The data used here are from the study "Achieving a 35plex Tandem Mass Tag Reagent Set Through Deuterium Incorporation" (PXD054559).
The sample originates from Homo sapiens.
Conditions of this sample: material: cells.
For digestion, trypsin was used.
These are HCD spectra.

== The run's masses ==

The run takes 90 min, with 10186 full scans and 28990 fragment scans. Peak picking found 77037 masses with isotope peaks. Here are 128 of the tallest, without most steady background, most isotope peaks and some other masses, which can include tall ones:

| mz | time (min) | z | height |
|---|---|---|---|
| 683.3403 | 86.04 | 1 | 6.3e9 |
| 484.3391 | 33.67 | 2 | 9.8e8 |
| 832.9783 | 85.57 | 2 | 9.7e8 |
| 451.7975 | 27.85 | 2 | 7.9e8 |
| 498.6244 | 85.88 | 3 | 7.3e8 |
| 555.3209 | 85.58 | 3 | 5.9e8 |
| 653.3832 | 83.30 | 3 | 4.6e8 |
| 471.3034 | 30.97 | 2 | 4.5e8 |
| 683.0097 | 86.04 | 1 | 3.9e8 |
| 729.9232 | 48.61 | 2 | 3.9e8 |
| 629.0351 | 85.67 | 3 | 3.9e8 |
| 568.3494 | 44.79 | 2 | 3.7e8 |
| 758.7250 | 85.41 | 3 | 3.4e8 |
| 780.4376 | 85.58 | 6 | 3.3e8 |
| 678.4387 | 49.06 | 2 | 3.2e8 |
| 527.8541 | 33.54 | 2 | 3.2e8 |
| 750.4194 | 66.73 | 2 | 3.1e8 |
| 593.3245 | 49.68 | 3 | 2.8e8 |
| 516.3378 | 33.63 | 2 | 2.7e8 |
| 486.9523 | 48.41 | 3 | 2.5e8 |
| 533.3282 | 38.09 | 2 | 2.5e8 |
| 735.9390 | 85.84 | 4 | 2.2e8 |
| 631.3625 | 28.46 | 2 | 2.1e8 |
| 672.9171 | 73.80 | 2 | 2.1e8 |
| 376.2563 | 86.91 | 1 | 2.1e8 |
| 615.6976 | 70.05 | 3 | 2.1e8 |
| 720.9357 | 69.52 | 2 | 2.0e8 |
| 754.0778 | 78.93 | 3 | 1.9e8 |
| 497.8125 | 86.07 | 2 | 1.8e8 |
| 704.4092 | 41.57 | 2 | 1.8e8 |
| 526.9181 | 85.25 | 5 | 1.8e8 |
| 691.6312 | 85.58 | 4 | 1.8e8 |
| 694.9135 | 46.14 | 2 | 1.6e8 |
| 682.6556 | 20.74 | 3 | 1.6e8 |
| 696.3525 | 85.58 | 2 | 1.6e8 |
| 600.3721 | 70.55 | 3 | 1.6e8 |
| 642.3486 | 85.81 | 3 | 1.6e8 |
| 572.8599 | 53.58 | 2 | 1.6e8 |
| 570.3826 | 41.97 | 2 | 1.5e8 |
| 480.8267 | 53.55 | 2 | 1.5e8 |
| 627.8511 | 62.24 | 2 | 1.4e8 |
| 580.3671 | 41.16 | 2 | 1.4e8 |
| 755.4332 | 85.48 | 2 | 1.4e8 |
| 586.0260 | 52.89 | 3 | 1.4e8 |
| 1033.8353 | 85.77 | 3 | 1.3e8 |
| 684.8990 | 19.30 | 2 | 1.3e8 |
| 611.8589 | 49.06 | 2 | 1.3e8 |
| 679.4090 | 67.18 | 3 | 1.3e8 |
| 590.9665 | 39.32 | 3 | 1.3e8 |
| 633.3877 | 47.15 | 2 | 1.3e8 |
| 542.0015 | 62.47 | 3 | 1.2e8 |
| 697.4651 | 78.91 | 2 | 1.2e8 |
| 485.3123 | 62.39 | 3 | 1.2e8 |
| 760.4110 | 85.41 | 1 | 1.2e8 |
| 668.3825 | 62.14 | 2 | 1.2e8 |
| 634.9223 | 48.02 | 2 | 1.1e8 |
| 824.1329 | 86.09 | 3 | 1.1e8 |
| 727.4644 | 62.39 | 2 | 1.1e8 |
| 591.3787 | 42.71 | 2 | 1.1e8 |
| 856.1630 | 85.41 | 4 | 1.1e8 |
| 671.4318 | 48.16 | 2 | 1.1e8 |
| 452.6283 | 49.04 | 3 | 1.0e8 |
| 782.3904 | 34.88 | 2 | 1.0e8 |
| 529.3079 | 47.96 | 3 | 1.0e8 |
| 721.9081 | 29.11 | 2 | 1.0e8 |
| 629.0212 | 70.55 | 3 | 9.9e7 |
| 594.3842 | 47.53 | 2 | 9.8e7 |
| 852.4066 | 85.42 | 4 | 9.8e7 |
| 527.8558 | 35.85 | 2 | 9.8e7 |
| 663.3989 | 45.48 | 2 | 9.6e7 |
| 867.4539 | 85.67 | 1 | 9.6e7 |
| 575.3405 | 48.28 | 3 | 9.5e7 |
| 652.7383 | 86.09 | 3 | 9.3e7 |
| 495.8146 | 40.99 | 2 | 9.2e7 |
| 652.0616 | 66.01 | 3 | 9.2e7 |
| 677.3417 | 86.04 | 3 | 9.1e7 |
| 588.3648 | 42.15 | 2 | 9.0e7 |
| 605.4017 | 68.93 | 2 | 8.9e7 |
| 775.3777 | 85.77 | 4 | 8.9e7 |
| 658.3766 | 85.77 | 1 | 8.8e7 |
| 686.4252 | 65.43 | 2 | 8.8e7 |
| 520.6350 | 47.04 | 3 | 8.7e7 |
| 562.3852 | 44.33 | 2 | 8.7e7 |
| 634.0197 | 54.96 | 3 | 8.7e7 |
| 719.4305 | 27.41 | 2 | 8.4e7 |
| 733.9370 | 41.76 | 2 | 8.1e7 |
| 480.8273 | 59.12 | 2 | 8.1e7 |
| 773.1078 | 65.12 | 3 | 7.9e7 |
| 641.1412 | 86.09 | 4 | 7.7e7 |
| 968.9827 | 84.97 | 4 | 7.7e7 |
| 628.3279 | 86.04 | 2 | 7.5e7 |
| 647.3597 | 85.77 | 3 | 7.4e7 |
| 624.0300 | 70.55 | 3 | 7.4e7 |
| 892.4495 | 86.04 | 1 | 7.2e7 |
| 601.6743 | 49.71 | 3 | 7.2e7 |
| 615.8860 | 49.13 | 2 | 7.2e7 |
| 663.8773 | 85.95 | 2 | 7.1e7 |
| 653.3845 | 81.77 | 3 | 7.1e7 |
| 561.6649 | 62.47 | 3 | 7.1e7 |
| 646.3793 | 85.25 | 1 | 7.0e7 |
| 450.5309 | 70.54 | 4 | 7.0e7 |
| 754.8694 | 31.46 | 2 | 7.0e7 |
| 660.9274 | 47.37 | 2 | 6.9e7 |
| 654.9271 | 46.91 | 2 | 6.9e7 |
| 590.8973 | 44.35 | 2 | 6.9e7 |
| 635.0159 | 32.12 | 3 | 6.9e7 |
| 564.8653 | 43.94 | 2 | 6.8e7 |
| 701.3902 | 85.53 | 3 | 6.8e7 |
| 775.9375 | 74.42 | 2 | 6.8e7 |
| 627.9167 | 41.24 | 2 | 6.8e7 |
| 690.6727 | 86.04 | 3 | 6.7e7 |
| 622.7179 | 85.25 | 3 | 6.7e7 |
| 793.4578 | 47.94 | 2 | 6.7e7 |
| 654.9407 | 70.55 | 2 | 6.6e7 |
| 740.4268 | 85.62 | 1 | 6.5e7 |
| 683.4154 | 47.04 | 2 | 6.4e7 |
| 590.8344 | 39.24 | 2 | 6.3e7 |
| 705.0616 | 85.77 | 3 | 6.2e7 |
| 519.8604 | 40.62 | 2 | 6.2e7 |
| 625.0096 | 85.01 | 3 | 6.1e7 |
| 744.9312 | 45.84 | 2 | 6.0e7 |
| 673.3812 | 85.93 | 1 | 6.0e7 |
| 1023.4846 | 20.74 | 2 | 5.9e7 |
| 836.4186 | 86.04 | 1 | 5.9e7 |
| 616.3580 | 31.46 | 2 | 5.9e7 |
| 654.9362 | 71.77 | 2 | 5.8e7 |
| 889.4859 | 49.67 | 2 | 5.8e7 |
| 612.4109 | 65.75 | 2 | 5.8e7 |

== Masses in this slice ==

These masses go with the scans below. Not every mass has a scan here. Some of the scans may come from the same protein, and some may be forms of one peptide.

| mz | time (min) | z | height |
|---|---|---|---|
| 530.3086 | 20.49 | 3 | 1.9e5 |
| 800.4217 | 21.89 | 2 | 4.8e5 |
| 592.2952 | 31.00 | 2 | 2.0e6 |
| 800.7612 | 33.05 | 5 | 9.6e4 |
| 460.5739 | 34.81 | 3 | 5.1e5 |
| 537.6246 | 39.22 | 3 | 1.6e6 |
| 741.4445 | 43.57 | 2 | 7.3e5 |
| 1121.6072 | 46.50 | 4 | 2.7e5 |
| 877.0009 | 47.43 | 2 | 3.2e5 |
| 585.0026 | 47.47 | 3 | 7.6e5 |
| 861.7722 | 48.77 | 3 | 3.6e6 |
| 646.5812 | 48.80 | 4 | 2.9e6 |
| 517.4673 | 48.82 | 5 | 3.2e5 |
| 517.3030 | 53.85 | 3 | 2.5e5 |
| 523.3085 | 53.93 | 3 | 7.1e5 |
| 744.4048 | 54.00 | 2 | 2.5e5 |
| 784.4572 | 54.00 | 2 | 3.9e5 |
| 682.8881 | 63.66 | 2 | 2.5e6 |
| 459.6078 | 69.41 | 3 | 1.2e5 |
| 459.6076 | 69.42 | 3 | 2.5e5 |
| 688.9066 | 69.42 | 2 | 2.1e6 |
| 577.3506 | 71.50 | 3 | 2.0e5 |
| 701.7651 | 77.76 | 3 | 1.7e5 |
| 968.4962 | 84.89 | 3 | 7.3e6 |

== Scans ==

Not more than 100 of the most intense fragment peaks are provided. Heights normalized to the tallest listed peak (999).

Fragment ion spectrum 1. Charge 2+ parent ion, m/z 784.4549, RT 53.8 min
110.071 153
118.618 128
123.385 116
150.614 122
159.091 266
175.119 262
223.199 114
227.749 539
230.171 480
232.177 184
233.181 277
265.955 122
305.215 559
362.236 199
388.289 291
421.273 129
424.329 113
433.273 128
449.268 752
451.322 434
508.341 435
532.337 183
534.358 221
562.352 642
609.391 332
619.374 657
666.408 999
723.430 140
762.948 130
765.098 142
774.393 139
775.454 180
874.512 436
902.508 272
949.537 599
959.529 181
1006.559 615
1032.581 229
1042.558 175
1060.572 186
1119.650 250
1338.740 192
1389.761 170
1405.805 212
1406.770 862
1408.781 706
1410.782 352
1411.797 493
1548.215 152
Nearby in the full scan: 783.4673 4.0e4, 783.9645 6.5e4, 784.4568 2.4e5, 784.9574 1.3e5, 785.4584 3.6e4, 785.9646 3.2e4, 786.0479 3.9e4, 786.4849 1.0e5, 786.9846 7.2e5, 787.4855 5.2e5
Ranked matches:
1) [TMTpro]-GSLGPWGTGK[TMTpro] (confidence 99%)
Source protein: SH3 and PX domain-containing protein 2B (SH3PXD2B, A1X283)
Marked peaks:
* 666.408 = y4
* 449.268 = b2
* 619.374 = b4
* 562.352 = b3
* 1006.559 = y7
* 949.537 = y6
* 305.215 = whole tag
* 874.512 = a6
* 508.341 = y2
* 451.322 = y1
* 609.391 = y3
* 902.508 = b6
* 159.091 = imm(W)
* 1119.650 = y8
* 1032.581 = a8
* 534.358 = a3
* 362.236 = b1
* 1060.572 = b8
* 959.529 = b7
* 775.454 = parent-H2O^2
* 1042.558 = b8-H2O
* 421.273 = a2

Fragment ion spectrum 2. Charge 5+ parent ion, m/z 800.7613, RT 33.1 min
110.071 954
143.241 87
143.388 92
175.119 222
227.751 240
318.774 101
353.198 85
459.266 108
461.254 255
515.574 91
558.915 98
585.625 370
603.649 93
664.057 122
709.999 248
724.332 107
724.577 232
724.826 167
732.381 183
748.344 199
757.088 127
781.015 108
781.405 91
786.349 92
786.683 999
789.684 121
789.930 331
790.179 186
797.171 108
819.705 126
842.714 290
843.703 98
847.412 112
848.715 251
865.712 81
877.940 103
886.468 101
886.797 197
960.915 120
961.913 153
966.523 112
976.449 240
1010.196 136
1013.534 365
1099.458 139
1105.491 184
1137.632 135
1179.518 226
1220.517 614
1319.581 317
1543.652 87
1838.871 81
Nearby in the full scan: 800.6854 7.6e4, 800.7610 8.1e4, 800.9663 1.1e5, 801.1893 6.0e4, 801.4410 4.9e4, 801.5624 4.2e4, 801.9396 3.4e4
Ranked matches:
1) [TMTpro]-REDK[TMTpro]EDEEDEEDDDVSHVDEEDC[Carbamidomethyl]LGVQR (confidence 99%)
Source protein: Peroxisomal membrane protein PEX14 (PEX14, O75381)
Marked peaks:
* 786.683 = b14^3
* 110.071 = imm(H)
* 1220.517 = y10
* 585.625 = b9^3
* 1319.581 = y11
* 461.254 = b6^3
* 848.715 = b16^3
* 709.999 = b12^3
* 976.449 = y8
* 1179.518 = b14^2
* 175.119 = y1
* 748.344 = b13^3
* 1105.491 = y9
* 732.381 = y6
* 819.705 = b15^3
* 847.412 = y7
* 459.266 = y4
* 877.940 = b9^2
* 353.198 = b3^2

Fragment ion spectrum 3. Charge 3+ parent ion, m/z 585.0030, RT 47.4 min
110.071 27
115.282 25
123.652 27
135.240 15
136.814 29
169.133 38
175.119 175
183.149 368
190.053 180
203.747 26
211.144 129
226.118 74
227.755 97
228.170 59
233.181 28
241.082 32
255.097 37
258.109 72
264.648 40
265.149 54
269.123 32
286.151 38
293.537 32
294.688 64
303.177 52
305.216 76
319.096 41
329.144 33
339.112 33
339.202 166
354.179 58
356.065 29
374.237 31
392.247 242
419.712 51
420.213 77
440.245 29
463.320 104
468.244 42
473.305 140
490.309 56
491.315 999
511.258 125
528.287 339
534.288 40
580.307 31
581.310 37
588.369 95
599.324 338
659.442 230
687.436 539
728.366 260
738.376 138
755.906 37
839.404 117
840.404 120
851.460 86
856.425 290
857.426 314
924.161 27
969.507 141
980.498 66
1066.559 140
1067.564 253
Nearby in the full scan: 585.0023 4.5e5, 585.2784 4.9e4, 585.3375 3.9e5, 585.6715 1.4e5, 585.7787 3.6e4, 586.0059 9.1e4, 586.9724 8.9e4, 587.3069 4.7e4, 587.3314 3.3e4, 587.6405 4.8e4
Ranked matches:
1) [TMTpro]-SVPVPLQEAPQQR (confidence 99%)
Source protein: SH3 and PX domain-containing protein 2B (SH3PXD2B, A1X283)
Marked peaks:
* 491.315 = b2
* 687.436 = b4
* 183.149 = internal-PL-CO
* 528.287 = y4
* 599.324 = y5
* 857.426 = y7 iso1
* 856.425 = y7
* 728.366 = y6
* 392.247 = b1
* 659.442 = a4
* 175.119 = y1
* 339.202 = internal-PLQ
* 969.507 = y8
* 473.305 = b2-H2O
* 1066.559 = y9
* 211.144 = internal-PL
* 511.258 = y4-NH3
* 840.404 = y7-NH3 iso1
* 839.404 = y7-NH3
* 463.320 = a2
* 588.369 = b3
* 305.216 = whole tag
* 226.118 = internal-PQ
* 258.109 = internal-QE
* 354.179 = internal-PQQ
* 303.177 = y2
* 419.712 = y7-H2O^2
* 468.244 = internal-PLQE
* 264.648 = y4^2
* 286.151 = y2-NH3
* 329.144 = internal-QEA

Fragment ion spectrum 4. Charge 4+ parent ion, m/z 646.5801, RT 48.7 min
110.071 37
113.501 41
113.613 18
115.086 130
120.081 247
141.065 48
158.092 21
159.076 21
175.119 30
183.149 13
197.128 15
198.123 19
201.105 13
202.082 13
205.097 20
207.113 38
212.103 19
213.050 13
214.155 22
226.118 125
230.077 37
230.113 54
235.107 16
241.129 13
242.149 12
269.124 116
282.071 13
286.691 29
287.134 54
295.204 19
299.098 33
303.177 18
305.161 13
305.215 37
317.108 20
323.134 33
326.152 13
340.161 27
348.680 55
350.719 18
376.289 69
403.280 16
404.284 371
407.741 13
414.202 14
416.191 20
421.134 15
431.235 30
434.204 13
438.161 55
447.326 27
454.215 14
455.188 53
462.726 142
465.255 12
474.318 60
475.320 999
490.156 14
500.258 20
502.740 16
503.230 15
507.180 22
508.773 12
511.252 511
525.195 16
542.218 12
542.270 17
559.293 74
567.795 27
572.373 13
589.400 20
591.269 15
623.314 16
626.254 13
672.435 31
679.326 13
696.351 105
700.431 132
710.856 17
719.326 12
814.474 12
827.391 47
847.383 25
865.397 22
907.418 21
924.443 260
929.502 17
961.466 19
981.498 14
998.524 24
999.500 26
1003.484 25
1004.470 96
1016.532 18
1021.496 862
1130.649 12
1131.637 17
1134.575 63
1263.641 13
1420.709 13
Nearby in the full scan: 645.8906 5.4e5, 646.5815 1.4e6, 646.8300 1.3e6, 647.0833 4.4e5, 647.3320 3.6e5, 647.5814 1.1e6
Ranked matches:
1) [TMTpro]-VAPQNDSFGTQLPPMHQQQR (confidence 99%)
Source protein: a variant or close relative of Far upstream element-binding protein 1 (FUBP1, Q96AE4)
Marked peaks:
* 475.320 = b2
* 1021.496 = y8
* 511.252 = y8^2
* 404.284 = b1
* 924.443 = y7
* 120.081 = imm(F)
* 462.726 = y7^2
* 700.431 = b4
* 226.118 = internal-PQ
* 269.124 = internal-GTQ-H2O
* 696.351 = y5
* 1004.470 = y8-NH3
* 559.293 = y4
* 376.289 = a1
* 1134.575 = y9
* 348.680 = y5^2
* 230.113 = internal-TQ
* 287.134 = internal-GTQ
* 455.188 = internal-PQND
* 141.065 = internal-GT-H2O
* 827.391 = y6
* 207.113 = internal-SF-CO
* 230.077 = internal-ND
* 305.215 = whole tag
* 110.071 = imm(H)
* 299.098 = internal-NDS-H2O
* 672.435 = a4
* 431.235 = y3
* 175.119 = y1
* 447.326 = a2
* 340.161 = internal-PQN
* 567.795 = y9^2
* 999.500 = b7-NH3
* 998.524 = b7-H2O
* 214.155 = internal-QL-CO
* 159.076 = internal-GT
* 158.092 = y1-NH3
* 907.418 = y7-NH3
* 205.097 = internal-FG
* 317.108 = internal-NDS
* 212.103 = internal-TQ-H2O
* 198.123 = internal-PQ-CO
* 303.177 = y2
* 1016.532 = b7
* 929.502 = b6
* 710.856 = y12^2
* 542.270 = y4-NH3
* 623.314 = y10-NH3^2
* 235.107 = internal-SF
* 502.740 = y8-NH3^2
* 591.269 = internal-PPMHQ
* 414.202 = y6^2
* 454.215 = y7-NH3^2
* 572.373 = b3
* 434.204 = internal-FGTQ
* 326.152 = internal-PPM
* 1420.709 = y12
* 202.082 = internal-ND-CO
* 679.326 = y5-NH3
* 719.326 = internal-PPMHQQ
* 542.218 = internal-PQNDS
* 814.474 = b5
* 242.149 = internal-QL

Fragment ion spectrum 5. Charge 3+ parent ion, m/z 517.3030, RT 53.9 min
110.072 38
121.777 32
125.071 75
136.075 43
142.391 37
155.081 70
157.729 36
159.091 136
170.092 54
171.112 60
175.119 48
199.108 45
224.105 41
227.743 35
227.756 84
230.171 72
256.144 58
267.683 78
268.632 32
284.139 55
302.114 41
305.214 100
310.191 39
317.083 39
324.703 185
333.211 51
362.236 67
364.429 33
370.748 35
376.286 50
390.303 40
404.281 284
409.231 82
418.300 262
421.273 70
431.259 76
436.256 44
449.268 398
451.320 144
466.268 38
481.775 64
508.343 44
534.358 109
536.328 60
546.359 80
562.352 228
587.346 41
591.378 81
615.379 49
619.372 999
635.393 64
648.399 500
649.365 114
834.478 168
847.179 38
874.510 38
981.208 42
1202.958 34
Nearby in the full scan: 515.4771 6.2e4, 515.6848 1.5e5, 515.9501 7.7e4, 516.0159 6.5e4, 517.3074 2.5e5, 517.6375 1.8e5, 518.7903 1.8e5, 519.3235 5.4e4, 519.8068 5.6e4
Relative to scan 1, this peptide measures about 18.01 Da lighter. Shared peaks include scan 1's b1, b2, b3, b4, y1 and y2. Moved by the same mass: scan 1's y3 to 591.378, y4 to 648.399.
Ranked matches:
1) [TMTpro]-GSLGPWGT[Dehydrated]GK[TMTpro] (confidence 90%)
Source protein: SH3 and PX domain-containing protein 2B (SH3PXD2B, A1X283)
Marked peaks:
* 619.372 = b4
* 648.399 = y4
* 449.268 = b2
* 562.352 = b3
* 324.703 = y4^2
* 834.478 = y5
* 451.320 = y1
* 159.091 = imm(W)
* 534.358 = a3
* 305.214 = whole tag
* 409.231 = y5-NH3^2
* 591.378 = y3
* 431.259 = b2-H2O
* 155.081 = internal-GP
* 421.273 = a2
* 362.236 = b1
* 171.112 = internal-LG
* 256.144 = internal-PW-CO
* 284.139 = internal-PW
* 508.343 = y2
* 466.268 = y6^2

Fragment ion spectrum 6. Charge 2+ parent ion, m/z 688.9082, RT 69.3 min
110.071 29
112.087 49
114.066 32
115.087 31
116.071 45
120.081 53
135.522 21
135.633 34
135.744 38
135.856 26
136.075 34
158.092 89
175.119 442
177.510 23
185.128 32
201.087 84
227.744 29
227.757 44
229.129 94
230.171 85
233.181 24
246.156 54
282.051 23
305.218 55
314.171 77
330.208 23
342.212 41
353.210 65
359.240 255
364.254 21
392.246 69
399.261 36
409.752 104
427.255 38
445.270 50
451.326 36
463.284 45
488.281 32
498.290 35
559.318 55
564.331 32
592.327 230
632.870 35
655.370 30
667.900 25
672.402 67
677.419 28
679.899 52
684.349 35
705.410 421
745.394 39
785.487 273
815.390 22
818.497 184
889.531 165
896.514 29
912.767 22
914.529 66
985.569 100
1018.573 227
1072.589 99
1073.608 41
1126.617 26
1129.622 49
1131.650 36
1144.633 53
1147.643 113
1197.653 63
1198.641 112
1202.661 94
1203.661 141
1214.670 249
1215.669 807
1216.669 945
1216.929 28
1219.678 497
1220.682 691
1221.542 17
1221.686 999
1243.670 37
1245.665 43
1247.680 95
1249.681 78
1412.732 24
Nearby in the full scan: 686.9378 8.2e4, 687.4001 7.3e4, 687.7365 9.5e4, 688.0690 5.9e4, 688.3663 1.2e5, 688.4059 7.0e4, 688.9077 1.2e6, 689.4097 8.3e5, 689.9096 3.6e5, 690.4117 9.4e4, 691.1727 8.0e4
Ranked matches:
1) [TMTpro]-SAEILAEIAR (confidence 99%)
Source protein: Anamorsin (CIAPIN1, Q6FI81)
Marked peaks:
* 175.119 = y1
* 705.410 = b4
* 785.487 = y7
* 359.240 = y3
* 592.327 = b3
* 1018.573 = b7
* 818.497 = b5
* 889.531 = b6
* 985.569 = y9
* 229.129 = y2-NH3
* 158.092 = y1-NH3
* 314.171 = internal-AEI
* 392.246 = b1
* 672.402 = y6
* 914.529 = y8
* 559.318 = y5
* 246.156 = y2
* 679.899 = parent-H2O^2
* 445.270 = b2-H2O
* 112.087 = imm(R-NH3)
* 463.284 = b2
* 342.212 = y3-NH3
* 427.255 = internal-AEIL
* 1131.650 = b8
* 564.331 = a3
* 488.281 = y4
* 655.370 = y6-NH3
* 896.514 = y8-H2O
* 677.419 = a4
* 364.254 = a1

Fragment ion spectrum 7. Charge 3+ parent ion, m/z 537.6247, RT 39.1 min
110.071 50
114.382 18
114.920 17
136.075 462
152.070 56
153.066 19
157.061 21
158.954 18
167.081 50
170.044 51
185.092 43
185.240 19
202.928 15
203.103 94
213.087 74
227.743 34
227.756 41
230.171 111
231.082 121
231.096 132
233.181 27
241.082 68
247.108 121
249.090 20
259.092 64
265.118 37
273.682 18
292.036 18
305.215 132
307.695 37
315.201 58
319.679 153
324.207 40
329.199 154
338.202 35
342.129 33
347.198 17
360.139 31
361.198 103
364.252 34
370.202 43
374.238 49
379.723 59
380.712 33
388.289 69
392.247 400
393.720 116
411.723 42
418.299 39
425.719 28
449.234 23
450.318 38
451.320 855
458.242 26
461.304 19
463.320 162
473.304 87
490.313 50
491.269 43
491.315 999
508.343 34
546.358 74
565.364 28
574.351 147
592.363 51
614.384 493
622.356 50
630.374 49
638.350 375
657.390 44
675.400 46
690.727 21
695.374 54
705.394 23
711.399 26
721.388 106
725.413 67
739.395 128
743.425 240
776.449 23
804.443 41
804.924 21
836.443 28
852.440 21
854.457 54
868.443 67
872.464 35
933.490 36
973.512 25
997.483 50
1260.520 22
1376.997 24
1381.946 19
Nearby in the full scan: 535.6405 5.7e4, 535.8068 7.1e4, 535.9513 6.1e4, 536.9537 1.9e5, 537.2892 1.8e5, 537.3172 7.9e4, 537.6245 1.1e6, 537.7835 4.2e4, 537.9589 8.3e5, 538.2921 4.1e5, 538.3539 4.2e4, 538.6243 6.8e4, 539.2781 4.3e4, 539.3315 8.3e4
Ranked matches:
1) [TMTpro]-SVM[Oxidation]TEEYK[TMTpro] (confidence 99%)
Source protein: Far upstream element-binding protein 1 (FUBP1, Q96AE4)
Marked peaks:
* 491.315 = b2
* 451.320 = y1
* 614.384 = y2
* 136.075 = imm(Y)
* 392.247 = b1
* 638.350 = b3
* 743.425 = y3
* 463.320 = a2
* 574.351 = b3-CH4SO
* 305.215 = whole tag
* 231.096 = internal-TE
* 739.395 = b4
* 231.082 = internal-M[Oxidation]T-H2O
* 721.388 = b4-H2O
* 203.103 = internal-TE-CO
* 473.304 = b2-H2O
* 213.087 = internal-TE-H2O
* 241.082 = internal-EE-H2O
* 725.413 = y3-H2O
* 868.443 = b5
* 259.092 = internal-EE
* 854.457 = y4-H2O
* 997.483 = b6
* 675.400 = b4-CH4SO
* 804.443 = b5-CH4SO
* 307.695 = y2^2
* 933.490 = b6-CH4SO
* 872.464 = y4
* 364.252 = a1
* 342.129 = internal-TEE-H2O
* 360.139 = internal-TEE
* 711.399 = a4
* 973.512 = y5
* 249.090 = internal-M[Oxidation]T

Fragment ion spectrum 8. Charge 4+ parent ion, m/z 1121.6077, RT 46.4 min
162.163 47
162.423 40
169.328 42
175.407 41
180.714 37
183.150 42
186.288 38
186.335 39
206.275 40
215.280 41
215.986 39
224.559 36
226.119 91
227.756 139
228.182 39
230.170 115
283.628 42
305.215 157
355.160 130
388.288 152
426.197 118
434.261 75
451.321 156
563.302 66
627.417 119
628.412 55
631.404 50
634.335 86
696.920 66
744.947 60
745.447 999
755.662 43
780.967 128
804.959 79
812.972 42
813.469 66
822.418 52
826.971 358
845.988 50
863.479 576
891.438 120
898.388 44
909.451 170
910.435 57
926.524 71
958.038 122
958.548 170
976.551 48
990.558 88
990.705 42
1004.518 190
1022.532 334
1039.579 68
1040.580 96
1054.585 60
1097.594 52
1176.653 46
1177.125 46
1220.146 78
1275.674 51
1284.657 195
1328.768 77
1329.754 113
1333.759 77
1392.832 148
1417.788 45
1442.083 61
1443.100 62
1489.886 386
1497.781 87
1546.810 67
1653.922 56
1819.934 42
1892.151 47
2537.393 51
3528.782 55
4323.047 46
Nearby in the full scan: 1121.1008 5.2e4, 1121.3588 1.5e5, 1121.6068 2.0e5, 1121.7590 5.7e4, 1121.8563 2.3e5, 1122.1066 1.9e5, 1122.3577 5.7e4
Ranked matches:
1) [TMTpro]-EEASTSLPTK[TMTpro]PTQGASSASEPQEAPPK[TMTpro]PAEDK[TMTpro] at M+1 (confidence 98%)
Source protein: Putative lipid scramblase CLPTM1 (CLPTM1, O96005)
Marked peaks:
* 745.447 = y8^2
* 863.479 = y5
* 1489.886 = y8
* 826.971 = b10^2
* 1022.532 = b7
* 1284.657 = b20^2
* 1004.518 = b7-H2O
* 909.451 = b6
* 958.548 = y12^2 iso1
* 305.215 = whole tag
* 451.321 = y1
* 1392.832 = y7
* 355.160 = internal-EPQ
* 780.967 = y9^2
* 958.038 = y12^2
* 891.438 = b6-H2O
* 627.417 = internal-PPK[TMTpro]
* 426.197 = internal-PQEA
* 226.119 = internal-PQ
* 634.335 = b3
* 1220.146 = b19^2
* 434.261 = b1
* 563.302 = b2
* 696.920 = y7^2
* 822.418 = b5
* 1097.594 = b16^2
* 1275.674 = b20-H2O^2

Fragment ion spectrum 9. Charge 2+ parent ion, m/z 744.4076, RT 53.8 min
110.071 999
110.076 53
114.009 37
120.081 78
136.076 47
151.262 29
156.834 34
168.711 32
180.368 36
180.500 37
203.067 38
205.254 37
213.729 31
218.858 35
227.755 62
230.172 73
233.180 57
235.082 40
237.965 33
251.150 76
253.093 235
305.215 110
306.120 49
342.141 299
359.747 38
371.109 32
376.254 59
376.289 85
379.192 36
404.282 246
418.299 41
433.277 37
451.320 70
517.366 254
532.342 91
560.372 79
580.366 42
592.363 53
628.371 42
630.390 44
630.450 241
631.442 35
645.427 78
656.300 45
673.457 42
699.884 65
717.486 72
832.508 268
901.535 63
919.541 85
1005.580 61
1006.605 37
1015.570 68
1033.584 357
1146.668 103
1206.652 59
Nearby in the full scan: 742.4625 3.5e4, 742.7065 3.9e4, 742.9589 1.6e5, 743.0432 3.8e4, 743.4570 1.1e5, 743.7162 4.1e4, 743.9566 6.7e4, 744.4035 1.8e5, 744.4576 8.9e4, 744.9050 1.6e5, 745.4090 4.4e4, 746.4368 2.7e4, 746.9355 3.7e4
Ranked matches:
1) [TMTpro]-VLLSDSNLHDA (confidence 99%)
Source protein: Anamorsin (CIAPIN1, Q6FI81)
Marked peaks:
* 110.071 = imm(H)
* 1033.584 = b7
* 342.141 = y3
* 832.508 = b5
* 517.366 = b2
* 404.282 = b1
* 630.450 = b3
* 253.093 = internal-HD
* 305.215 = whole tag
* 1146.668 = b8
* 376.289 = a1
* 919.541 = b6
* 251.150 = internal-LH
* 717.486 = b4
* 1015.570 = b7-H2O
* 699.884 = b10^2
* 901.535 = b6-H2O
* 656.300 = y6
* 203.067 = internal-SD

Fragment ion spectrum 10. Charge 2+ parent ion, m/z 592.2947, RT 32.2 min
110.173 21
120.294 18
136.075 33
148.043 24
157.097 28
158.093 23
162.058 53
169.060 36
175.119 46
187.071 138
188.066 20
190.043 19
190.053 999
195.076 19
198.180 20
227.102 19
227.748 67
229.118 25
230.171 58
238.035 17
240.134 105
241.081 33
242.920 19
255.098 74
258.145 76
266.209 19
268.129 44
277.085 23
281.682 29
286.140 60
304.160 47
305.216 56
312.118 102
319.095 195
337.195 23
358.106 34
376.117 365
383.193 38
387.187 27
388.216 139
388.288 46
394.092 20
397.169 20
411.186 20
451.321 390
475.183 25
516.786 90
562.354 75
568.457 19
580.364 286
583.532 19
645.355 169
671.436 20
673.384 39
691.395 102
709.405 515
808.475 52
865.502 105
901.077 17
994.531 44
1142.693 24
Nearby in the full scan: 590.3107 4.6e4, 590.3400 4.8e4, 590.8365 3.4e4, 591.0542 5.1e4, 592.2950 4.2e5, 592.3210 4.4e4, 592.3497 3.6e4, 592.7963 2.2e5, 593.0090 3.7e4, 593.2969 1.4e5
Ranked matches:
1) [Acetyl]-M[Oxidation]EGVEEK[TMTpro] (confidence 99%)
Source protein: Large ribosomal subunit protein uL30 (RPL7, P18124)
Marked peaks:
* 190.053 = b1
* 709.405 = y3
* 451.321 = y1
* 376.117 = b3
* 580.364 = y2
* 319.095 = b2
* 187.071 = internal-EG
* 865.502 = y5
* 312.118 = b3-CH4SO
* 691.395 = y3-H2O
* 562.354 = y2-H2O
* 255.098 = b2-CH4SO
* 286.140 = internal-EGV
* 305.216 = whole tag
* 162.058 = a1
* 808.475 = y4
* 268.129 = internal-EGV-H2O
* 994.531 = y6
* 169.060 = internal-EG-H2O
* 358.106 = b3-H2O
* 157.097 = internal-GV
* 475.183 = b4
* 229.118 = internal-VE
* 411.186 = b4-CH4SO

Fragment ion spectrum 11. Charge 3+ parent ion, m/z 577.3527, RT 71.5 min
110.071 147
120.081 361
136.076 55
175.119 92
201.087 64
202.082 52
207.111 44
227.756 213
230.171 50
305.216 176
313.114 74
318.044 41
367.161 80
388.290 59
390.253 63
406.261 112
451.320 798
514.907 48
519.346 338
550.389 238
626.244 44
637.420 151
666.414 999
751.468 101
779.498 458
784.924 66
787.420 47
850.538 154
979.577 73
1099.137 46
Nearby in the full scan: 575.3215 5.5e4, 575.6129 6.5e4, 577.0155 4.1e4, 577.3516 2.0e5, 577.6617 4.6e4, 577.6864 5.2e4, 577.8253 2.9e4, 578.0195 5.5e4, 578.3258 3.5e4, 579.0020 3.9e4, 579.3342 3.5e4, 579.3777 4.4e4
Ranked matches:
1) [TMTpro]-TLFLAENSVK[TMTpro] (confidence 99%)
Source protein: Protein sidekick-2 (SDK2, Q58EX2)
Marked peaks:
* 666.414 = b3
* 451.320 = y1
* 779.498 = b4
* 120.081 = imm(F)
* 519.346 = b2
* 550.389 = y2
* 305.216 = whole tag
* 850.538 = b5
* 637.420 = y3
* 406.261 = b1
* 751.468 = y4
* 979.577 = b6
* 201.087 = internal-AE
* 202.082 = internal-NS

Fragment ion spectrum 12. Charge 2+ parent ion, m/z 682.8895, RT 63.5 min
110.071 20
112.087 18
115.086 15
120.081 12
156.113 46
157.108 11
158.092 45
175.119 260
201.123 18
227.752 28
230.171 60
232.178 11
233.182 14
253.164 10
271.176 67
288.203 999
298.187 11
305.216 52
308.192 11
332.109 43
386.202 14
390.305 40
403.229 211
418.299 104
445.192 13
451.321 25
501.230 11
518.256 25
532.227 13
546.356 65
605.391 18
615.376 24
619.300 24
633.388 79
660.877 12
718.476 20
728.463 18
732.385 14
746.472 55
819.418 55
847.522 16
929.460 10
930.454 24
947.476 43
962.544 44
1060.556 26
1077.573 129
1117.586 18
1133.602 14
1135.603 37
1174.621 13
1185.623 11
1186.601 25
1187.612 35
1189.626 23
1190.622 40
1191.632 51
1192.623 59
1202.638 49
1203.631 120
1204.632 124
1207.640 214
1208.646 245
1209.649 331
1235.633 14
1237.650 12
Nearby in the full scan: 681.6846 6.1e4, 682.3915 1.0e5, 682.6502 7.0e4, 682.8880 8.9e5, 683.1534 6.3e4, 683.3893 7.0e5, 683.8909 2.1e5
Ranked matches:
1) [TMTpro]-LQSLTDDLR (confidence 99%)
Source protein: Leucine-rich repeat-containing protein 40 (LRRC40, Q9H9A6)
Marked peaks:
* 288.203 = y2
* 175.119 = y1
* 403.229 = y3
* 1077.573 = b7
* 418.299 = b1
* 633.388 = b3
* 271.176 = y2-NH3
* 546.356 = b2
* 746.472 = b4
* 819.418 = y7
* 305.216 = whole tag
* 158.092 = y1-NH3
* 962.544 = b6
* 332.109 = internal-TDD
* 947.476 = y8
* 390.305 = a1
* 518.256 = y4
* 619.300 = y5
* 615.376 = b3-H2O
* 930.454 = y8-NH3
* 718.476 = a4
* 112.087 = imm(R-NH3)
* 201.123 = internal-SL
* 728.463 = b4-H2O
* 605.391 = a3
* 847.522 = b5
* 386.202 = y3-NH3
* 732.385 = y6
* 445.192 = internal-LTDD
* 157.108 = y1-H2O
* 501.230 = y4-NH3
* 929.460 = y8-H2O

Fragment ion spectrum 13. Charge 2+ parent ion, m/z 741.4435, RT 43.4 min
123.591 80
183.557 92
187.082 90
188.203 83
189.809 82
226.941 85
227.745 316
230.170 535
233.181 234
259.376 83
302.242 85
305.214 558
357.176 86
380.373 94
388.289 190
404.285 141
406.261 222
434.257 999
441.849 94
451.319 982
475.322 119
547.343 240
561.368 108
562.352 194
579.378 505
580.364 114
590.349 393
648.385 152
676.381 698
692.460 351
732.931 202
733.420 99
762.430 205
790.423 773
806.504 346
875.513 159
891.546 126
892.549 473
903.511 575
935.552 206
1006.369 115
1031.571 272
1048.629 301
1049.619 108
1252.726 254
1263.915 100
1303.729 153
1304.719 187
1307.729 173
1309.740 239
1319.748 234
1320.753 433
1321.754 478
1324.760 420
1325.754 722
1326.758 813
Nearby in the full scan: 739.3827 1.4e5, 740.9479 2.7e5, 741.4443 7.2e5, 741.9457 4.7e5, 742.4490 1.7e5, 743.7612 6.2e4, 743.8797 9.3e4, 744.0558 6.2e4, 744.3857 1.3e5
Ranked matches:
1) [TMTpro]-ELENLQK[TMTpro] (confidence 99%)
Source protein: Leucine-rich repeat-containing protein 40 (LRRC40, Q9H9A6)
Marked peaks:
* 434.257 = b1
* 451.319 = y1
* 790.423 = b4
* 676.381 = b3
* 903.511 = b5
* 305.214 = whole tag
* 579.378 = y2
* 692.460 = y3
* 806.504 = y4
* 1048.629 = y6
* 1031.571 = b6
* 547.343 = b2
* 406.261 = a1
* 935.552 = y5
* 762.430 = a4
* 732.931 = parent-NH3^2
* 562.352 = y2-NH3
* 875.513 = a5
* 648.385 = a3
* 561.368 = y2-H2O
* 357.176 = internal-LEN

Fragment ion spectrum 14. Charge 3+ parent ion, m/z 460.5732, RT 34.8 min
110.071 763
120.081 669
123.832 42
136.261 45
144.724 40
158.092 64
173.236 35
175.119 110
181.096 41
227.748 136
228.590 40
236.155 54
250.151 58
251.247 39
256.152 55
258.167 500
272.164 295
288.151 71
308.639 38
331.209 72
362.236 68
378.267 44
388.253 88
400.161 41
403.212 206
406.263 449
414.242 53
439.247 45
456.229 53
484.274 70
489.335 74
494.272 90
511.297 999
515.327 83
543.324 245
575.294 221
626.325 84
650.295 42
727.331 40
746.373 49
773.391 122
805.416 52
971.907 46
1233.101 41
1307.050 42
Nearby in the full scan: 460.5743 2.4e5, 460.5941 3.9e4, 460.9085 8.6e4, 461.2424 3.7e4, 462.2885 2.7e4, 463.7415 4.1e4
Ranked matches:
1) [TMTpro]-THFDPM[Oxidation]GVR (confidence 95%)
Source protein: tRNA (guanine(27)-N(2))-dimethyltransferase (TRMT1L, Q7Z2T5)
Marked peaks:
* 511.297 = y5-CH4SO
* 110.071 = imm(H)
* 120.081 = imm(F)
* 406.263 = b1
* 272.164 = b2^2
* 543.324 = b2
* 575.294 = y5
* 403.212 = b4^2
* 773.391 = y7-CH4SO
* 175.119 = y1
* 626.325 = y6-CH4SO
* 515.327 = a2
* 331.209 = y3
* 288.151 = y5^2
* 158.092 = y1-NH3
* 256.152 = y5-CH4SO^2
* 805.416 = b4
* 378.267 = a1
* 400.161 = internal-HFD

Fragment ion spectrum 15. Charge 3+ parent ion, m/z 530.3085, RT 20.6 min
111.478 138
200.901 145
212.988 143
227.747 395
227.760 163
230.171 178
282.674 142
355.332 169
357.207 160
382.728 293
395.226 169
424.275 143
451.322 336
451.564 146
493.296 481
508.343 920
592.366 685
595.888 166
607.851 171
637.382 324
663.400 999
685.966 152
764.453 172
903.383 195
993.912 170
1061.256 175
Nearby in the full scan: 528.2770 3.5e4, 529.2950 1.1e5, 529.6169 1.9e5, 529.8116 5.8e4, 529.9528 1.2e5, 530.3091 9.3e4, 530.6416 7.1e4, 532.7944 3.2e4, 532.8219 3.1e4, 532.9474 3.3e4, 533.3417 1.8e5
Ranked matches:
1) [TMTpro]-TSVATSTEGK[TMTpro] (confidence 99%)
Source protein: Biorientation of chromosomes in cell division protein 1-like 1 (BOD1L1, Q8NFC6)
Marked peaks:
* 663.400 = b4
* 508.343 = y2
* 592.366 = b3
* 493.296 = b2
* 451.322 = y1
* 637.382 = y3
* 764.453 = b5

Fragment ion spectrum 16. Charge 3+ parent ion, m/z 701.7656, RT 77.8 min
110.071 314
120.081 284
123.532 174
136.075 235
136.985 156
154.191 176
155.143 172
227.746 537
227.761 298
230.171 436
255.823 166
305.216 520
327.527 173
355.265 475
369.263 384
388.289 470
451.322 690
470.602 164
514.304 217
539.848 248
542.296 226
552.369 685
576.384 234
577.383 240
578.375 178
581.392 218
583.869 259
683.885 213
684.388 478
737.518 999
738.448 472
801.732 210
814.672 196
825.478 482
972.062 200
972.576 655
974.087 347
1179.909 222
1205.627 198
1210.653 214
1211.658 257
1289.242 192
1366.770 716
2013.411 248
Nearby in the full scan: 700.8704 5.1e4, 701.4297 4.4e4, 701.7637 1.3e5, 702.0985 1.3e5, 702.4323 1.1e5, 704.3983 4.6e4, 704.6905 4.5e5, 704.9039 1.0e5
Ranked matches:
1) [TMTpro]-K[TMTpro]PPFSLSWTK[TMTpro] (confidence 99%)
Source protein: Isoform 2 of HBS1-like protein (HBS1L, Q9Y450-2)
Marked peaks:
* 737.518 = b1
* 1366.770 = y9
* 451.322 = y1
* 552.369 = y2
* 305.216 = whole tag
* 825.478 = y4
* 738.448 = y3
* 369.263 = b1^2
* 120.081 = imm(F)
* 539.848 = b4^2
* 542.296 = internal-PPFSL
* 683.885 = y9^2

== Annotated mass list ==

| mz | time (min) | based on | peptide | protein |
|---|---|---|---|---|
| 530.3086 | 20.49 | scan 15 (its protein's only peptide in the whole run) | [TMTpro]-TSVATSTEGK[TMTpro] | BOD1L1 (rests on one peptide) |
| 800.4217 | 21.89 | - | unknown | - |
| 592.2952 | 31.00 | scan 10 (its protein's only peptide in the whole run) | [Acetyl]-M[Oxidation]EGVEEK[TMTpro] | RPL7 (rests on one peptide) |
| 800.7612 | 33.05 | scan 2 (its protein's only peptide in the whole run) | [TMTpro]-REDK[TMTpro]EDEEDEEDDDVSHVDEEDC[Carbamidomethyl]LGVQR | PEX14 (rests on one peptide) |
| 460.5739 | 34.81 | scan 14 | [TMTpro]-THFDPM[Oxidation]GVR | TRMT1L |
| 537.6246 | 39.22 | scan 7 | [TMTpro]-SVM[Oxidation]TEEYK[TMTpro] | FUBP1 |
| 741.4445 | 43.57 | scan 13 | [TMTpro]-ELENLQK[TMTpro] | LRRC40 |
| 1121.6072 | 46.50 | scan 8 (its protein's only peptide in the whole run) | [TMTpro]-EEASTSLPTK[TMTpro]PTQGASSASEPQEAPPK[TMTpro]PAEDK[TMTpro] at M+1 | CLPTM1 (rests on one peptide) |
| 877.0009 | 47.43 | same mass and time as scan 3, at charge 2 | [TMTpro]-SVPVPLQEAPQQR | SH3PXD2B |
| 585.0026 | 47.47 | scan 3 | [TMTpro]-SVPVPLQEAPQQR | SH3PXD2B |
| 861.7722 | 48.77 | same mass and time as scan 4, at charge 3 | [TMTpro]-VAPQNDSFGTQLPPMHQQQR | a variant or close relative of FUBP1 |
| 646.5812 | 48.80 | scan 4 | [TMTpro]-VAPQNDSFGTQLPPMHQQQR | a variant or close relative of FUBP1 |
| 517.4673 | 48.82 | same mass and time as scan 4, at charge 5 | [TMTpro]-VAPQNDSFGTQLPPMHQQQR | a variant or close relative of FUBP1 |
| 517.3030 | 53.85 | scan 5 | [TMTpro]-GSLGPWGT[Dehydrated]GK[TMTpro] | SH3PXD2B |
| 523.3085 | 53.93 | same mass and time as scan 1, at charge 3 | [TMTpro]-GSLGPWGTGK[TMTpro] | SH3PXD2B |
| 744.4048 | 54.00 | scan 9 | [TMTpro]-VLLSDSNLHDA | CIAPIN1 |
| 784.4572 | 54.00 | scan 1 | [TMTpro]-GSLGPWGTGK[TMTpro] | SH3PXD2B |
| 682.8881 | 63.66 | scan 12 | [TMTpro]-LQSLTDDLR | LRRC40 |
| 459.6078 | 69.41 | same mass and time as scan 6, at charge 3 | [TMTpro]-SAEILAEIAR | CIAPIN1 |
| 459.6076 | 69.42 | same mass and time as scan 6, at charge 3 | [TMTpro]-SAEILAEIAR | CIAPIN1 |
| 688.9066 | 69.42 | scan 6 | [TMTpro]-SAEILAEIAR | CIAPIN1 |
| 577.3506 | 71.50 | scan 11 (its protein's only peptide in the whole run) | [TMTpro]-TLFLAENSVK[TMTpro] | SDK2 (rests on one peptide) |
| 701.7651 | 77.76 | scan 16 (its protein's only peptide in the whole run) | [TMTpro]-K[TMTpro]PPFSLSWTK[TMTpro] | HBS1L (rests on one peptide) |
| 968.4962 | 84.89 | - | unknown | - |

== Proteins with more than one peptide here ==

- Scans 1, 3 and 5: 2 peptides of SH3 and PX domain-containing protein 2B (SH3PXD2B, A1X283). These scans cover residues 742-754 and 822-831 of its 911 residues.
- Scans 4 and 7: 2 peptides of Far upstream element-binding protein 1 (FUBP1, Q96AE4) or of its close relatives.
- Scans 6 and 9: 2 peptides of Anamorsin (CIAPIN1, Q6FI81). These scans cover residues 76-85 and 302-312 of its 312 residues.
- Scans 12 and 13: 2 peptides of Leucine-rich repeat-containing protein 40 (LRRC40, Q9H9A6). These scans cover residues 94-102 and 126-132 of its 602 residues.